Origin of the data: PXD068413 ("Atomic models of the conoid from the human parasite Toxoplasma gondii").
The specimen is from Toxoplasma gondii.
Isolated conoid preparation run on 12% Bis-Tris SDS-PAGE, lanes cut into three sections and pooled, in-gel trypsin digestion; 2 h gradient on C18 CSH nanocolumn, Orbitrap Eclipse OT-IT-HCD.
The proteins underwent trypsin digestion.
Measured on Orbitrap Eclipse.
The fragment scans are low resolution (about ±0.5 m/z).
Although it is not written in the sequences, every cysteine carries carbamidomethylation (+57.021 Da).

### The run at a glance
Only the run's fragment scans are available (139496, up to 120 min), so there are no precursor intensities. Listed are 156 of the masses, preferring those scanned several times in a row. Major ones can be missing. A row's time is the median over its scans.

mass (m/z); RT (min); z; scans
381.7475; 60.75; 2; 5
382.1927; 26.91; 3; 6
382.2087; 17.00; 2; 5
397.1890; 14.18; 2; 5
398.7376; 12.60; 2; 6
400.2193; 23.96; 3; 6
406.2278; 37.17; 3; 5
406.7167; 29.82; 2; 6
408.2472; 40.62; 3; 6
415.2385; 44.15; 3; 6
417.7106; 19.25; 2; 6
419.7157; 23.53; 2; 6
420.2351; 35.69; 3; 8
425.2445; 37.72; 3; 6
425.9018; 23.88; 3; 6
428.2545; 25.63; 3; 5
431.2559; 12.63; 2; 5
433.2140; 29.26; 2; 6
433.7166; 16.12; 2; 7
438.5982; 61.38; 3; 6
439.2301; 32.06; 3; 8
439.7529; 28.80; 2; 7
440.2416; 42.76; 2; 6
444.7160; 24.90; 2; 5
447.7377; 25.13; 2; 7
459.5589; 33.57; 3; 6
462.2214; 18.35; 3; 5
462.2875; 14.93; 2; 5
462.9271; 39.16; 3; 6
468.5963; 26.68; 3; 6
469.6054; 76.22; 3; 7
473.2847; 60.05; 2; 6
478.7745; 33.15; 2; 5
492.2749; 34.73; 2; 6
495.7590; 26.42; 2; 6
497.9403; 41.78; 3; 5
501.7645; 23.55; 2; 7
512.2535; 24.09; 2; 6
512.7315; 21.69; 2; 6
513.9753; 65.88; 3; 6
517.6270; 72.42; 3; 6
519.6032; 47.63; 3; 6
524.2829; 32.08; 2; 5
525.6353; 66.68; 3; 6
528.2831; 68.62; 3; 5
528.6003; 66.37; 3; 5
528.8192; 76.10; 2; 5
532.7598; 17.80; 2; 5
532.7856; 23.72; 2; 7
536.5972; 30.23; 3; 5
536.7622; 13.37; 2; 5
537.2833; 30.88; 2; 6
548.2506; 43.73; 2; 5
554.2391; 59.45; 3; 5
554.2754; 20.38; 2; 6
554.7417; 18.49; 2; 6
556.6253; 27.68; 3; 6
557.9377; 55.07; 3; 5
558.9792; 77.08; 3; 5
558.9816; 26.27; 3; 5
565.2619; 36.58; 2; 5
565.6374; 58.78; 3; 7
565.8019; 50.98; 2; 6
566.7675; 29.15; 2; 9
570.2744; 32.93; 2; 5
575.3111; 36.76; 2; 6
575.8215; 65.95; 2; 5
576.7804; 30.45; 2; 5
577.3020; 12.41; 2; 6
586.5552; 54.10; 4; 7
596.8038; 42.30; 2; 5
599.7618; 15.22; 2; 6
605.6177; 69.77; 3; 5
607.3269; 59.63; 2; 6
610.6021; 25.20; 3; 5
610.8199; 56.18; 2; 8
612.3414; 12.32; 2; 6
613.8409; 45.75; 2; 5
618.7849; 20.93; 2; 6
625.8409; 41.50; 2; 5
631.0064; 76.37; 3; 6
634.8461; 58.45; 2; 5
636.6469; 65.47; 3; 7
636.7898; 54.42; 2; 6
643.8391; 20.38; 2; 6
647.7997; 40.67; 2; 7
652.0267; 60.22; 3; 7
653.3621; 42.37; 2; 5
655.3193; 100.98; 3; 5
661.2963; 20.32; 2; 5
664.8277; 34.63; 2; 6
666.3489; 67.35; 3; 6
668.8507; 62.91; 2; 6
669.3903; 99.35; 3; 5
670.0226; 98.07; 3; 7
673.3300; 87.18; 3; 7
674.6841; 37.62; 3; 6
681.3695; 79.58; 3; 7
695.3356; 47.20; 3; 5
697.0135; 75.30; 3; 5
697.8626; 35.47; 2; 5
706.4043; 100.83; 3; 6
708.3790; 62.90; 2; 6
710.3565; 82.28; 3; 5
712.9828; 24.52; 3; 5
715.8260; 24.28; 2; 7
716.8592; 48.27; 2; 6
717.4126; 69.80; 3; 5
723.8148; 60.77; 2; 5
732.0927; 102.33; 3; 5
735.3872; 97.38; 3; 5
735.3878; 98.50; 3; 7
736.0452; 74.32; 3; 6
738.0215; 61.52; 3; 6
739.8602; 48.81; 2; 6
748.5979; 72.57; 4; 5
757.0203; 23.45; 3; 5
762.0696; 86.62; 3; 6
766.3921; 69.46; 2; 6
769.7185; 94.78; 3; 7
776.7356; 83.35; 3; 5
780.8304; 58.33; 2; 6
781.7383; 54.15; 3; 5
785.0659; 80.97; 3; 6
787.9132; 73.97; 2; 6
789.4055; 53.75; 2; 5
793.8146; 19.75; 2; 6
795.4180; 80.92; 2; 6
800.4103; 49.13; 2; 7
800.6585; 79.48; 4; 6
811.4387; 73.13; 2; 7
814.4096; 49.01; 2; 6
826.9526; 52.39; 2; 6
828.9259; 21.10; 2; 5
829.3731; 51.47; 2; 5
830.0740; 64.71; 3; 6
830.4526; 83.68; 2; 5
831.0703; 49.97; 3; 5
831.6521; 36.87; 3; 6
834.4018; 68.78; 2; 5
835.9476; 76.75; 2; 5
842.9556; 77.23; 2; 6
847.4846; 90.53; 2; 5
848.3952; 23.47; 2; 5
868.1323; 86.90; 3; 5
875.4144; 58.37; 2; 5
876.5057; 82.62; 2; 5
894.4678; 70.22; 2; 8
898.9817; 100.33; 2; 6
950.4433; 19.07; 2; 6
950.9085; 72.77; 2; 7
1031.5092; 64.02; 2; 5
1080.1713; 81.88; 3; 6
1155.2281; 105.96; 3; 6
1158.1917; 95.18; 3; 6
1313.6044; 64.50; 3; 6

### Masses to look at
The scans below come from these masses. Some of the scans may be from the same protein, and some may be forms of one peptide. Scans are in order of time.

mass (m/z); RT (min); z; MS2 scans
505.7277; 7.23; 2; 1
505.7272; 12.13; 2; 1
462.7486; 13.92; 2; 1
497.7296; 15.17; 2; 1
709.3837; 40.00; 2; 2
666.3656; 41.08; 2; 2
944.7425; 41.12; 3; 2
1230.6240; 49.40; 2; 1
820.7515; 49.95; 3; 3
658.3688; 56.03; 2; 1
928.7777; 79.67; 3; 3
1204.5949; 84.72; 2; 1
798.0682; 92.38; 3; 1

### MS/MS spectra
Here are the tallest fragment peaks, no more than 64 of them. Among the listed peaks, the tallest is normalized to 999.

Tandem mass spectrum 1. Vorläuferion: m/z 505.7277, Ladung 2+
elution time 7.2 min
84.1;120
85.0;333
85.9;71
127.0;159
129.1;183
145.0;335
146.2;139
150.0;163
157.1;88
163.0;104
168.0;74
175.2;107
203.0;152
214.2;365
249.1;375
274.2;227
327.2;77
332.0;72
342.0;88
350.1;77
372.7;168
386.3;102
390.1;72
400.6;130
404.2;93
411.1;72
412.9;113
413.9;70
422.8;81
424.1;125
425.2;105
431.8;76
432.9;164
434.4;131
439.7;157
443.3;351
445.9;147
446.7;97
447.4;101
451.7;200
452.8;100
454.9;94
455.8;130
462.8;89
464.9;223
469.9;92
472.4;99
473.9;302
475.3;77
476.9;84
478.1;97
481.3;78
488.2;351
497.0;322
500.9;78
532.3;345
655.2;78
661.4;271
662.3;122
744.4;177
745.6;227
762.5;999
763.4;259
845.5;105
Leading candidate: TM(ox)TEEEVR [99%]
Source protein: RNA recognition motif-containing protein (TGRH88_020920, A0A7J6KFS7)
Marked peaks: 762.5: y6+, 249.1: b2+, 532.3: y4+, 497.0: precursor-H2O++, 661.4: y5+, 763.4: y6+ 13C, 274.2: y2+, 662.3: y5+ 13C, 175.2: y1+, 157.1: y1-H2O+, 350.1: b3+, 332.0: b3-H2O+

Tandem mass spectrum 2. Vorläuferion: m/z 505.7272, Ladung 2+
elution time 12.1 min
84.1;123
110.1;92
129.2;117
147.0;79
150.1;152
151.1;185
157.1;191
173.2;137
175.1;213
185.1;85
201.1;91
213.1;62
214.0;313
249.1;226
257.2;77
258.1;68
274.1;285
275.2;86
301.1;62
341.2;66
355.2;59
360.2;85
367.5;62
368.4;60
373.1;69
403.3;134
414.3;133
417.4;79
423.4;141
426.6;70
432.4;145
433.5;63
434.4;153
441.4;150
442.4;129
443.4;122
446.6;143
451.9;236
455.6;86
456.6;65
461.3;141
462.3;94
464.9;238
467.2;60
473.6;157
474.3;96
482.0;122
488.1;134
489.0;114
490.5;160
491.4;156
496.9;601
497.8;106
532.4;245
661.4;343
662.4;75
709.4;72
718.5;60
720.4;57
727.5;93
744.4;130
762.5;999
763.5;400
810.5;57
The same precursor as scan 1, but 5 min later. Shared peaks include scan 1's b2+, y1+, y2+, y4+, y5+ and y6+.
Leading candidate: TM(ox)TEEEVR [99%]
Source protein: RNA recognition motif-containing protein (TGRH88_020920, A0A7J6KFS7)
Marked peaks: 762.5: y6+, 496.9: precursor-H2O++, 763.5: y6+ 13C, 661.4: y5+, 274.1: y2+, 532.4: y4+, 249.1: b2+, 175.1: y1+, 157.1: y1-H2O+, 461.3: b4-H2O+, 403.3: y3+, 744.4: y6-H2O+, 257.2: y2-NH3+, 662.4: y5+ 13C, 709.4: a6+

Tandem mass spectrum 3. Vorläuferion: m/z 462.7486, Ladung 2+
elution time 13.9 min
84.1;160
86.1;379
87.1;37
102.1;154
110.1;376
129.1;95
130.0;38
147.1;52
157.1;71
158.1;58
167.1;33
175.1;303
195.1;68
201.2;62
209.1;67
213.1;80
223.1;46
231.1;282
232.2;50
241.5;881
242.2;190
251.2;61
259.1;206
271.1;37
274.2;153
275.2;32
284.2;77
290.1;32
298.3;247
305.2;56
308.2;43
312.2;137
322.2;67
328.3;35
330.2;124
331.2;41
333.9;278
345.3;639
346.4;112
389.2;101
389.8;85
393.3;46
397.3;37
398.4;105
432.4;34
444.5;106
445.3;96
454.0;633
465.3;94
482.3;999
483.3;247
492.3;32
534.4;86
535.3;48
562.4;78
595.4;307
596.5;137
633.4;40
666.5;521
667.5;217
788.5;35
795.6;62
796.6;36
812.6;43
Leading candidate: EEALHAVR [99%]
Source protein: RNA recognition motif-containing protein (TGRH88_020920, A0A7J6KFS7)
Marked peaks: 482.3: y4+, 241.5: y4++, 345.3: y3+, 454.0: precursor-H2O++, 666.5: y6+, 86.1: L/I immonium, 110.1: H immonium, 595.4: y5+, 175.1: y1+, 231.1: a2+, 333.9: y6++, 298.3: y5++, 483.3: y4+ 13C, 667.5: y6+ 13C, 259.1: b2+, 102.1: a1+, 274.2: y2+, 312.2: b3-H2O+, 596.5: y5+ 13C, 330.2: b3+, 398.4: y7++, 465.3: y4-NH3+, 562.4: b5-H2O+, 157.1: y1-H2O+, 795.6: y7+, 633.4: b6-H2O+, 796.6: y7+ 13C, 328.3: y3-NH3+

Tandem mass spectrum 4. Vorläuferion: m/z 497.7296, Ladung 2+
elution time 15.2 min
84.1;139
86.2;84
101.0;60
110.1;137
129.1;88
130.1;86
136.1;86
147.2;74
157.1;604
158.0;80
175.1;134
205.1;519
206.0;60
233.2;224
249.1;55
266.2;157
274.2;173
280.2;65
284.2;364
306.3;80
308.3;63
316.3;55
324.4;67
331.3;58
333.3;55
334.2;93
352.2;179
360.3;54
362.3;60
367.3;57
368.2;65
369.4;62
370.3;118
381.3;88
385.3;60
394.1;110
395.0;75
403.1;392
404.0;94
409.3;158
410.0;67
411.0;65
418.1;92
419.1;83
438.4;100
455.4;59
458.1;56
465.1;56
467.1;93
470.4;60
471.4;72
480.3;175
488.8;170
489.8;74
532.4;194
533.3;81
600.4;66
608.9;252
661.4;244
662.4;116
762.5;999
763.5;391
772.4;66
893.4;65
Relative to scan 2, the neutral mass is about 16.00 Da lighter. Shared peaks include scan 2's y1+, y2+, y3+, y4+, y5+ and y6+. Moved by the same mass: that scan's b2+ to 233.2.
Leading candidate: TMTEEEVR [99%]
Source protein: RNA recognition motif-containing protein (TGRH88_020920, A0A7J6KFS7)
Marked peaks: 762.5: y6+, 157.1: y1-H2O+, 205.1: a2+, 403.1: y3+, 763.5: y6+ 13C, 661.4: y5+, 233.2: b2+, 532.4: y4+, 274.2: y2+, 488.8: precursor-H2O++, 175.1: y1+, 662.4: y5+ 13C, 404.0: y3+ 13C, 334.2: b3+, 533.3: y4+ 13C, 306.3: a3+, 893.4: y7+, 385.3: y3-H2O+, 331.3: y5++, 316.3: b3-H2O+

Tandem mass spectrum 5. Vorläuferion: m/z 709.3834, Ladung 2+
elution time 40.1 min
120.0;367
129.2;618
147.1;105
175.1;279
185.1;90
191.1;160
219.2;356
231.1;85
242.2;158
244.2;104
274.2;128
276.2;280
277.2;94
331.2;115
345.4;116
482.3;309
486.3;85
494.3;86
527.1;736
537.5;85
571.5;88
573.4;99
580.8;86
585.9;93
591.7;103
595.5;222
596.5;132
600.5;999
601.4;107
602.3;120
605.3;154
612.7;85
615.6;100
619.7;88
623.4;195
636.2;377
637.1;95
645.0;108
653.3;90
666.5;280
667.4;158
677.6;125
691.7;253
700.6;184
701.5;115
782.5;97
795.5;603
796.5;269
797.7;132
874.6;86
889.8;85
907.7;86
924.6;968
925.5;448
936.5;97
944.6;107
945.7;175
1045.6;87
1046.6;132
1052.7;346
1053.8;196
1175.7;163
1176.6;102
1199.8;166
Relative to scan 3, the neutral mass is about 493.27 Da heavier. The peaks in common include that scan's y1+, y2+, y3+, y4+, y5+, y6+ and y7+.
Leading candidate: FAFKEEALHAVR [99%]
Source protein: RNA recognition motif-containing protein (TGRH88_020920, A0A7J6KFS7)
Marked peaks: 600.5: y10++, 924.6: y8+, 527.1: y9++, 795.5: y7+, 925.5: y8+ 13C, 636.2: y11++, 219.2: b2+, 1052.7: y9+, 482.3: y4+, 666.5: y6+, 175.1: y1+, 796.5: y7+ 13C, 595.5: y5+, 1053.8: y9+ 13C, 623.4: b5+, 700.6: precursor-H2O++, 1199.8: y10+, 191.1: a2+, 667.4: y6+ 13C, 605.3: b5-H2O+, 274.2: y2+, 345.4: y3+, 936.5: b8+, 1045.6: a9+, 494.3: b4+

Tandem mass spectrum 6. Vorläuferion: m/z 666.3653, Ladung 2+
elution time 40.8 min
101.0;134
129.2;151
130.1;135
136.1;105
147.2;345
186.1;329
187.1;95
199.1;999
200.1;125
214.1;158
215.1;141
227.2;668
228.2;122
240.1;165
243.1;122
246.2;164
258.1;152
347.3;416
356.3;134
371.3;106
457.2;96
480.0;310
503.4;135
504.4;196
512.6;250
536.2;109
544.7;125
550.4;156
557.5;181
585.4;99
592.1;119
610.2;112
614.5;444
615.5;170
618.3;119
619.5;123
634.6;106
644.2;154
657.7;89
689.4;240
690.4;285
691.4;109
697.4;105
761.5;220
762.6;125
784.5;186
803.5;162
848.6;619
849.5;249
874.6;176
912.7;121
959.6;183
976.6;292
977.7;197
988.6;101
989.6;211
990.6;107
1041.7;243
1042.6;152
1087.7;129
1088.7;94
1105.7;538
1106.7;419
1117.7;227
Leading candidate: ILEQSM(ox)GPITVK [99%]
Source protein: RNA recognition motif-containing protein (TGRH88_020920, A0A7J6KFS7)
Marked peaks: 199.1: a2+, 227.2: b2+, 848.6: y8+, 1105.7: y10+, 614.5: y6+, 1106.7: y10+ 13C, 347.3: y3+, 147.2: y1+, 480.0: y9-H2O++, 976.6: y9+, 690.4: a6+, 849.5: y8+ 13C, 761.5: y7+, 977.7: y9+ 13C, 557.5: y5+, 615.5: y6+ 13C, 246.2: y2+, 129.2: y1-H2O+, 356.3: b3+, 762.6: y7+ 13C, 657.7: precursor-H2O++

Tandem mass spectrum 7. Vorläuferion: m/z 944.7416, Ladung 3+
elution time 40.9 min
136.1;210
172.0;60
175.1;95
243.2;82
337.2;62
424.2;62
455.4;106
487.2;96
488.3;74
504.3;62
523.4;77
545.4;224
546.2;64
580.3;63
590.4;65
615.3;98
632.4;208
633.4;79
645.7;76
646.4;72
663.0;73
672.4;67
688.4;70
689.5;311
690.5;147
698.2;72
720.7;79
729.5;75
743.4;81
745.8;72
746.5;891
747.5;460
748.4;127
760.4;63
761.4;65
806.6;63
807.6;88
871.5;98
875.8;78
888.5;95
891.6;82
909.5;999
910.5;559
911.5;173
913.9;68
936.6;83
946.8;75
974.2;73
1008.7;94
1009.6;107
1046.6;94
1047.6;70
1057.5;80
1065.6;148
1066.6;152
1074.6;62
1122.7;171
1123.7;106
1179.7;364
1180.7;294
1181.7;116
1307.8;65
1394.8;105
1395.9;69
Leading candidate: GNAGGM(ox)QQQWGSGYSQGGGVYGGSGGQQR [99%]
Source protein: RNA recognition motif-containing protein (TGRH88_020920, A0A7J6KFS7)
Marked peaks: 909.5: y9+, 746.5: y8+, 910.5: y9+ 13C, 747.5: y8+ 13C, 1179.7: y13+, 689.5: y7+, 1180.7: y13+ 13C, 545.4: y5+, 136.1: Y immonium, 632.4: y6+, 1122.7: y12+, 1065.6: y11+, 690.5: y7+ 13C, 455.4: y9++, 1123.7: y12+ 13C, 1394.8: y15+, 615.3: b7-NH3+ or y6-NH3+, 487.2: b6-NH3+, 888.5: b9+, 175.1: y1+, 1046.6: a10+, 1008.7: y10+, 891.6: y9-H2O+, 243.2: b3+, 743.4: b8-NH3+, 1057.5: b10-NH3+, 633.4: y6+ 13C, 729.5: y8-NH3+, 698.2: y15++, 1395.9: y15+ 13C, 672.4: y7-NH3+, 1307.8: y14+, 590.4: y13++, 546.2: y5+ 13C, 760.4: b8+, 504.3: b6+, 1074.6: b10+

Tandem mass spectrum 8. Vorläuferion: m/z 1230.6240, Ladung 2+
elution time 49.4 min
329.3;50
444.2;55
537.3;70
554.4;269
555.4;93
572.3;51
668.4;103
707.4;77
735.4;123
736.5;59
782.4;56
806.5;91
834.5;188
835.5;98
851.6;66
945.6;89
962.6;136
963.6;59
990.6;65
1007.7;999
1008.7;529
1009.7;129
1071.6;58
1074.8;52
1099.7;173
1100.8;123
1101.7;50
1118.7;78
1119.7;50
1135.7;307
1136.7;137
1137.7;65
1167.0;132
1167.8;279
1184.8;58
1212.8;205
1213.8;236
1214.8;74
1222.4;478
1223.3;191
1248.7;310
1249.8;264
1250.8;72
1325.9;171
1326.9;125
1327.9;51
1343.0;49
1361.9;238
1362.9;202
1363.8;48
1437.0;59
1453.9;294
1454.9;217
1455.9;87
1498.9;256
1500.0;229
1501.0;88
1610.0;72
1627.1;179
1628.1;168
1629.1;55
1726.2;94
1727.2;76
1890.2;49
Leading candidate: KGEEQYVQHLLQPQNNPQGPR [99%]
Source protein: RNA recognition motif-containing protein (TGRH88_020920, A0A7J6KFS7)
Marked peaks: 1007.7: y9+, 1008.7: y9+ 13C, 1248.7: y11+, 1135.7: y10+, 1453.9: b12+, 554.4: b5-H2O+ or y5+, 1249.8: y11+ 13C, 1498.9: y13+, 1361.9: y12+, 1500.0: y13+ 13C, 1454.9: b12+ 13C, 1212.8: b10+, 1362.9: y12+ 13C, 834.5: b7+, 1627.1: y14+, 1099.7: b9+, 1325.9: b11+, 1628.1: y14+ 13C, 1136.7: y10+ 13C, 962.6: b8+, 1167.0: y20++, 1326.9: b11+ 13C, 735.4: b6+, 1100.8: b9+ 13C, 668.4: y6+, 835.5: b7+ 13C, 1726.2: y15+, 806.5: a7+, 1118.7: y10-NH3+, 707.4: a6+, 1727.2: y15+ 13C, 1610.0: y14-NH3+, 990.6: y9-NH3+, 1437.0: b12-NH3+, 736.5: b6+ 13C, 963.6: b8+ 13C, 1071.6: a9+, 1184.8: a10+, 782.4: y7+, 444.2: b4+, 572.3: b5+, 329.3: y3+, 1119.7: y10-NH3+ 13C, 1890.2: b16-NH3+

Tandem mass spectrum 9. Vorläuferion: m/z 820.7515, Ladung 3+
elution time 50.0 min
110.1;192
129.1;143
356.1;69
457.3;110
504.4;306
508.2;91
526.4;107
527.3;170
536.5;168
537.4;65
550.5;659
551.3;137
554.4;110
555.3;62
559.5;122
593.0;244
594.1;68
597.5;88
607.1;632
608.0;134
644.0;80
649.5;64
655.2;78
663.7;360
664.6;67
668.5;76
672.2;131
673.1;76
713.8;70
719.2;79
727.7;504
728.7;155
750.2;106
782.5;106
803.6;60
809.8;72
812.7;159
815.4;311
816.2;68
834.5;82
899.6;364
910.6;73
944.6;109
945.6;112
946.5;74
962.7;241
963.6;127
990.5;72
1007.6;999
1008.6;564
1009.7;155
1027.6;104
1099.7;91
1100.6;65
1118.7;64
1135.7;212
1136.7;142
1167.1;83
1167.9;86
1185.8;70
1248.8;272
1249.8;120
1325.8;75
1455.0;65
The same neutral mass as scan 8, at another charge. Shared peaks include scan 8's b9+, b11+, y6+, y7+, y9+, y10+, y11+ and y20++.
Leading candidate: KGEEQYVQHLLQPQNNPQGPR [99%]
Source protein: RNA recognition motif-containing protein (TGRH88_020920, A0A7J6KFS7)
Marked peaks: 1007.6: y9+, 550.5: b9++, 607.1: b10++, 1008.6: y9+ 13C, 727.7: b12++, 663.7: b11++, 504.4: y9++, 1248.8: y11+, 962.7: b8+, 1135.7: y10+, 110.1: H immonium, 536.5: y5-H2O+, 1136.7: y10+ 13C, 963.6: b8+ 13C, 1249.8: y11+ 13C, 457.3: y4+, 554.4: y5+, 944.6: b8-H2O+, 782.5: y7+, 750.2: y13++, 1099.7: b9+, 1167.1: y20++, 834.5: b7+, 668.5: y6+, 1325.8: b11+, 910.6: y8+, 990.5: y9-NH3+, 1100.6: b9+ 13C, 1118.7: y10-NH3+

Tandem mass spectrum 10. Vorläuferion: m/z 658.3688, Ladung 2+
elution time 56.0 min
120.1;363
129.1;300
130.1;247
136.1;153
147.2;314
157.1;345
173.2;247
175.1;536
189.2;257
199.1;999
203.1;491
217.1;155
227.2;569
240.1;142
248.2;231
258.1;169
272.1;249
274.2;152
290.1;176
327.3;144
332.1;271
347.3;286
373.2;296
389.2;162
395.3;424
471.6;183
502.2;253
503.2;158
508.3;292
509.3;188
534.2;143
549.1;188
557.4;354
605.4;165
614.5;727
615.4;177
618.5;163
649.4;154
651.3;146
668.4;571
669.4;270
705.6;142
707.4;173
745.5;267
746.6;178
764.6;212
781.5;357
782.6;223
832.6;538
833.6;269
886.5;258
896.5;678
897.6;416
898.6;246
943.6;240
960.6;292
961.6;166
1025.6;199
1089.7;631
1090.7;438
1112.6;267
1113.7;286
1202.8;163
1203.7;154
Against scan 6, the neutral mass is about 15.99 Da lighter. Shared peaks include scan 6's b2+, y1+, y3+, y5+ and y6+. Moved by the same mass: that scan's y7+ to 745.5, y8+ to 832.6, y9+ to 960.6, y10+ to 1089.7.
Leading candidate: ILEQSMGPITVK [99%]
Source protein: RNA recognition motif-containing protein (TGRH88_020920, A0A7J6KFS7)
Marked peaks: 199.1: a2+, 614.5: y6+, 1089.7: y10+, 227.2: b2+, 832.6: y8+, 1090.7: y10+ 13C, 557.4: y5+, 147.2: y1+, 129.1: y1-H2O+, 373.2: y7++, 960.6: y9+, 347.3: y3+, 833.6: y8+ 13C, 745.5: y7+, 943.6: y9-NH3+, 615.4: y6+ 13C, 961.6: y9+ 13C, 1202.8: y11+, 1203.7: y11+ 13C, 649.4: precursor-H2O++

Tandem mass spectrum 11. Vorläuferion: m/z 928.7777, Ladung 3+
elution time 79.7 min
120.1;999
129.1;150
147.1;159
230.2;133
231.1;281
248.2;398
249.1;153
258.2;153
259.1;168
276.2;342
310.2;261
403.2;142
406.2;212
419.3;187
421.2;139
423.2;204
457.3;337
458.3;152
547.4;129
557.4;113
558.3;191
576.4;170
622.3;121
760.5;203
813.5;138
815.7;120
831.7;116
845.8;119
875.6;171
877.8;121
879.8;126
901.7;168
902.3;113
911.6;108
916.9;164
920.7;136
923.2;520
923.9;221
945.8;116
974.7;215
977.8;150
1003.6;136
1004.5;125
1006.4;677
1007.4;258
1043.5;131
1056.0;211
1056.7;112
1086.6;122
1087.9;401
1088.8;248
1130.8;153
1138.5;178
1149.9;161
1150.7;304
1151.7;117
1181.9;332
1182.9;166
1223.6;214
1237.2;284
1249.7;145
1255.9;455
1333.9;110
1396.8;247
Leading candidate: QFFSTYGTVEEVFVM(ox)KDNVQNTGK [99%]
Source protein: RNA recognition motif-containing protein (TGRH88_020920, A0A7J6KFS7)
Marked peaks: 120.1: F immonium, 1006.4: y18++, 923.2: precursor-H2O+++, 1087.9: y19++, 248.2: a2+, 276.2: b2+, 1181.9: y21++, 1150.7: y10+, 1396.8: y12+, 406.2: b3-NH3+, 423.2: b3+, 760.5: y7+, 419.3: y4+, 1138.5: y20++, 875.6: y8+, 147.1: y1+, 258.2: b2-H2O+, 977.8: y17++, 1249.7: y11+, 1003.6: y9+, 547.4: y5+, 877.8: y15++, 1151.7: y10+ 13C

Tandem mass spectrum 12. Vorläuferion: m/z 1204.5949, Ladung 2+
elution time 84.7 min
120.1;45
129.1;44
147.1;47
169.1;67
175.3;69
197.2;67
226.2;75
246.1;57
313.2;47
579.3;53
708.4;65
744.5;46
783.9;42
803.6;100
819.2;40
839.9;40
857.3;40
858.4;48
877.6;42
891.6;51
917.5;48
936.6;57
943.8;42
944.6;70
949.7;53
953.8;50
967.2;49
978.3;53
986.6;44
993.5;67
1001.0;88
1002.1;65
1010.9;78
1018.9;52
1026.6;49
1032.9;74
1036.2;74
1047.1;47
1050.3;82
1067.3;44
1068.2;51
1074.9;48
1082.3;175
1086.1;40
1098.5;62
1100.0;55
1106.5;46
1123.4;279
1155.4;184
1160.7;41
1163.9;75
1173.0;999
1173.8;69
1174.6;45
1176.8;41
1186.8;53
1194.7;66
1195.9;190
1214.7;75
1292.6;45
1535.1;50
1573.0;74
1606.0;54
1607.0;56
Leading candidate: VPQSM(ox)EDAALRPIFEEFGEVK [90%]
Source protein: RNA recognition motif-containing protein (TGRH88_020920, A0A7J6KFS7)
Marked peaks: 1195.9: precursor-H2O++, 1155.4: y20++, 1082.3: b19++, 803.6: y14++, 1214.7: b11+, 197.2: b2+, 169.1: a2+, 1194.7: y10+, 708.4: y6+, 246.1: y2+, 1607.0: y14+ 13C, 1606.0: y14+, 579.3: y5+, 917.5: a9+, 147.1: y1+, 120.1: F immonium, 857.3: b8-NH3+

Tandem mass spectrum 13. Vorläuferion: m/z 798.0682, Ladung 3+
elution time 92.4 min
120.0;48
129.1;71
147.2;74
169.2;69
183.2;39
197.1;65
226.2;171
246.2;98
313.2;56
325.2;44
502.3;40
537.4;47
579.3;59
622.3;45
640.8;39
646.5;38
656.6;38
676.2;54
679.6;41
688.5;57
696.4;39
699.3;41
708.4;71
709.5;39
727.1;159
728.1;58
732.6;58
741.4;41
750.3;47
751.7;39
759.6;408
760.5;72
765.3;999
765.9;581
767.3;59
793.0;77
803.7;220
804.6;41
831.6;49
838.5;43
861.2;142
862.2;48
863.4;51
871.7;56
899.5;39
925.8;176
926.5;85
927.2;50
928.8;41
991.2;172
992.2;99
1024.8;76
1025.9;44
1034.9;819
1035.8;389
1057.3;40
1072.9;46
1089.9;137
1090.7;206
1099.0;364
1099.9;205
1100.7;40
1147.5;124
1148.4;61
Against scan 12, the neutral mass is about 15.99 Da lighter. The peaks in common include that scan's b2+, y1+, y2+, y5+, y6+ and y14++. Moved by the same mass, divided by the ion's charge: scan 12's y20++ to 1147.5.
Leading candidate: VPQSMEDAALRPIFEEFGEVK [99%]
Source protein: RNA recognition motif-containing protein (TGRH88_020920, A0A7J6KFS7)
Marked peaks: 765.3: y20+++, 1034.9: y18++, 1099.0: y19++, 803.7: y14++, 925.8: y16++, 991.2: y17++, 861.2: y15++, 1089.9: y19-H2O++ or y19-NH3++, 1147.5: y20++, 246.2: y2+, 147.2: y1+, 708.4: y6+, 169.2: a2+, 197.1: b2+, 579.3: y5+, 732.6: y12++, 120.0: F immonium, 325.2: b3+, 709.5: y6+ 13C

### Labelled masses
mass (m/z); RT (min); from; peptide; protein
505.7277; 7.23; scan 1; TM(ox)TEEEVR; RNA recognition motif-containing protein (A0A7J6KFS7)
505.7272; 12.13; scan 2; TM(ox)TEEEVR; RNA recognition motif-containing protein (A0A7J6KFS7)
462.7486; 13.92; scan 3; EEALHAVR; RNA recognition motif-containing protein (A0A7J6KFS7)
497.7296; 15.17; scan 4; TMTEEEVR; RNA recognition motif-containing protein (A0A7J6KFS7)
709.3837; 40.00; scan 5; FAFKEEALHAVR; RNA recognition motif-containing protein (A0A7J6KFS7)
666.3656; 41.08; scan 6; ILEQSM(ox)GPITVK; RNA recognition motif-containing protein (A0A7J6KFS7)
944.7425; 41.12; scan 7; GNAGGM(ox)QQQWGSGYSQGGGVYGGSGGQQR; RNA recognition motif-containing protein (A0A7J6KFS7)
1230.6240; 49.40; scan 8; KGEEQYVQHLLQPQNNPQGPR; RNA recognition motif-containing protein (A0A7J6KFS7)
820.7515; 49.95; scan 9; KGEEQYVQHLLQPQNNPQGPR; RNA recognition motif-containing protein (A0A7J6KFS7)
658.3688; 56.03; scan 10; ILEQSMGPITVK; RNA recognition motif-containing protein (A0A7J6KFS7)
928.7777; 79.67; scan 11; QFFSTYGTVEEVFVM(ox)KDNVQNTGK; RNA recognition motif-containing protein (A0A7J6KFS7)
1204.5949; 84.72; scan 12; VPQSM(ox)EDAALRPIFEEFGEVK; RNA recognition motif-containing protein (A0A7J6KFS7)
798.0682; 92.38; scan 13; VPQSMEDAALRPIFEEFGEVK; RNA recognition motif-containing protein (A0A7J6KFS7)

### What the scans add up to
- Scans 1, 2, 3, 4, 5, 6, 7, 8, 9, 10, 11, 12 and 13: 8 peptides of RNA recognition motif-containing protein (TGRH88_020920, A0A7J6KFS7). These scans cover residues 185-205, 244-255, 288-319, 326-337 and 563-612 of its 616 residues.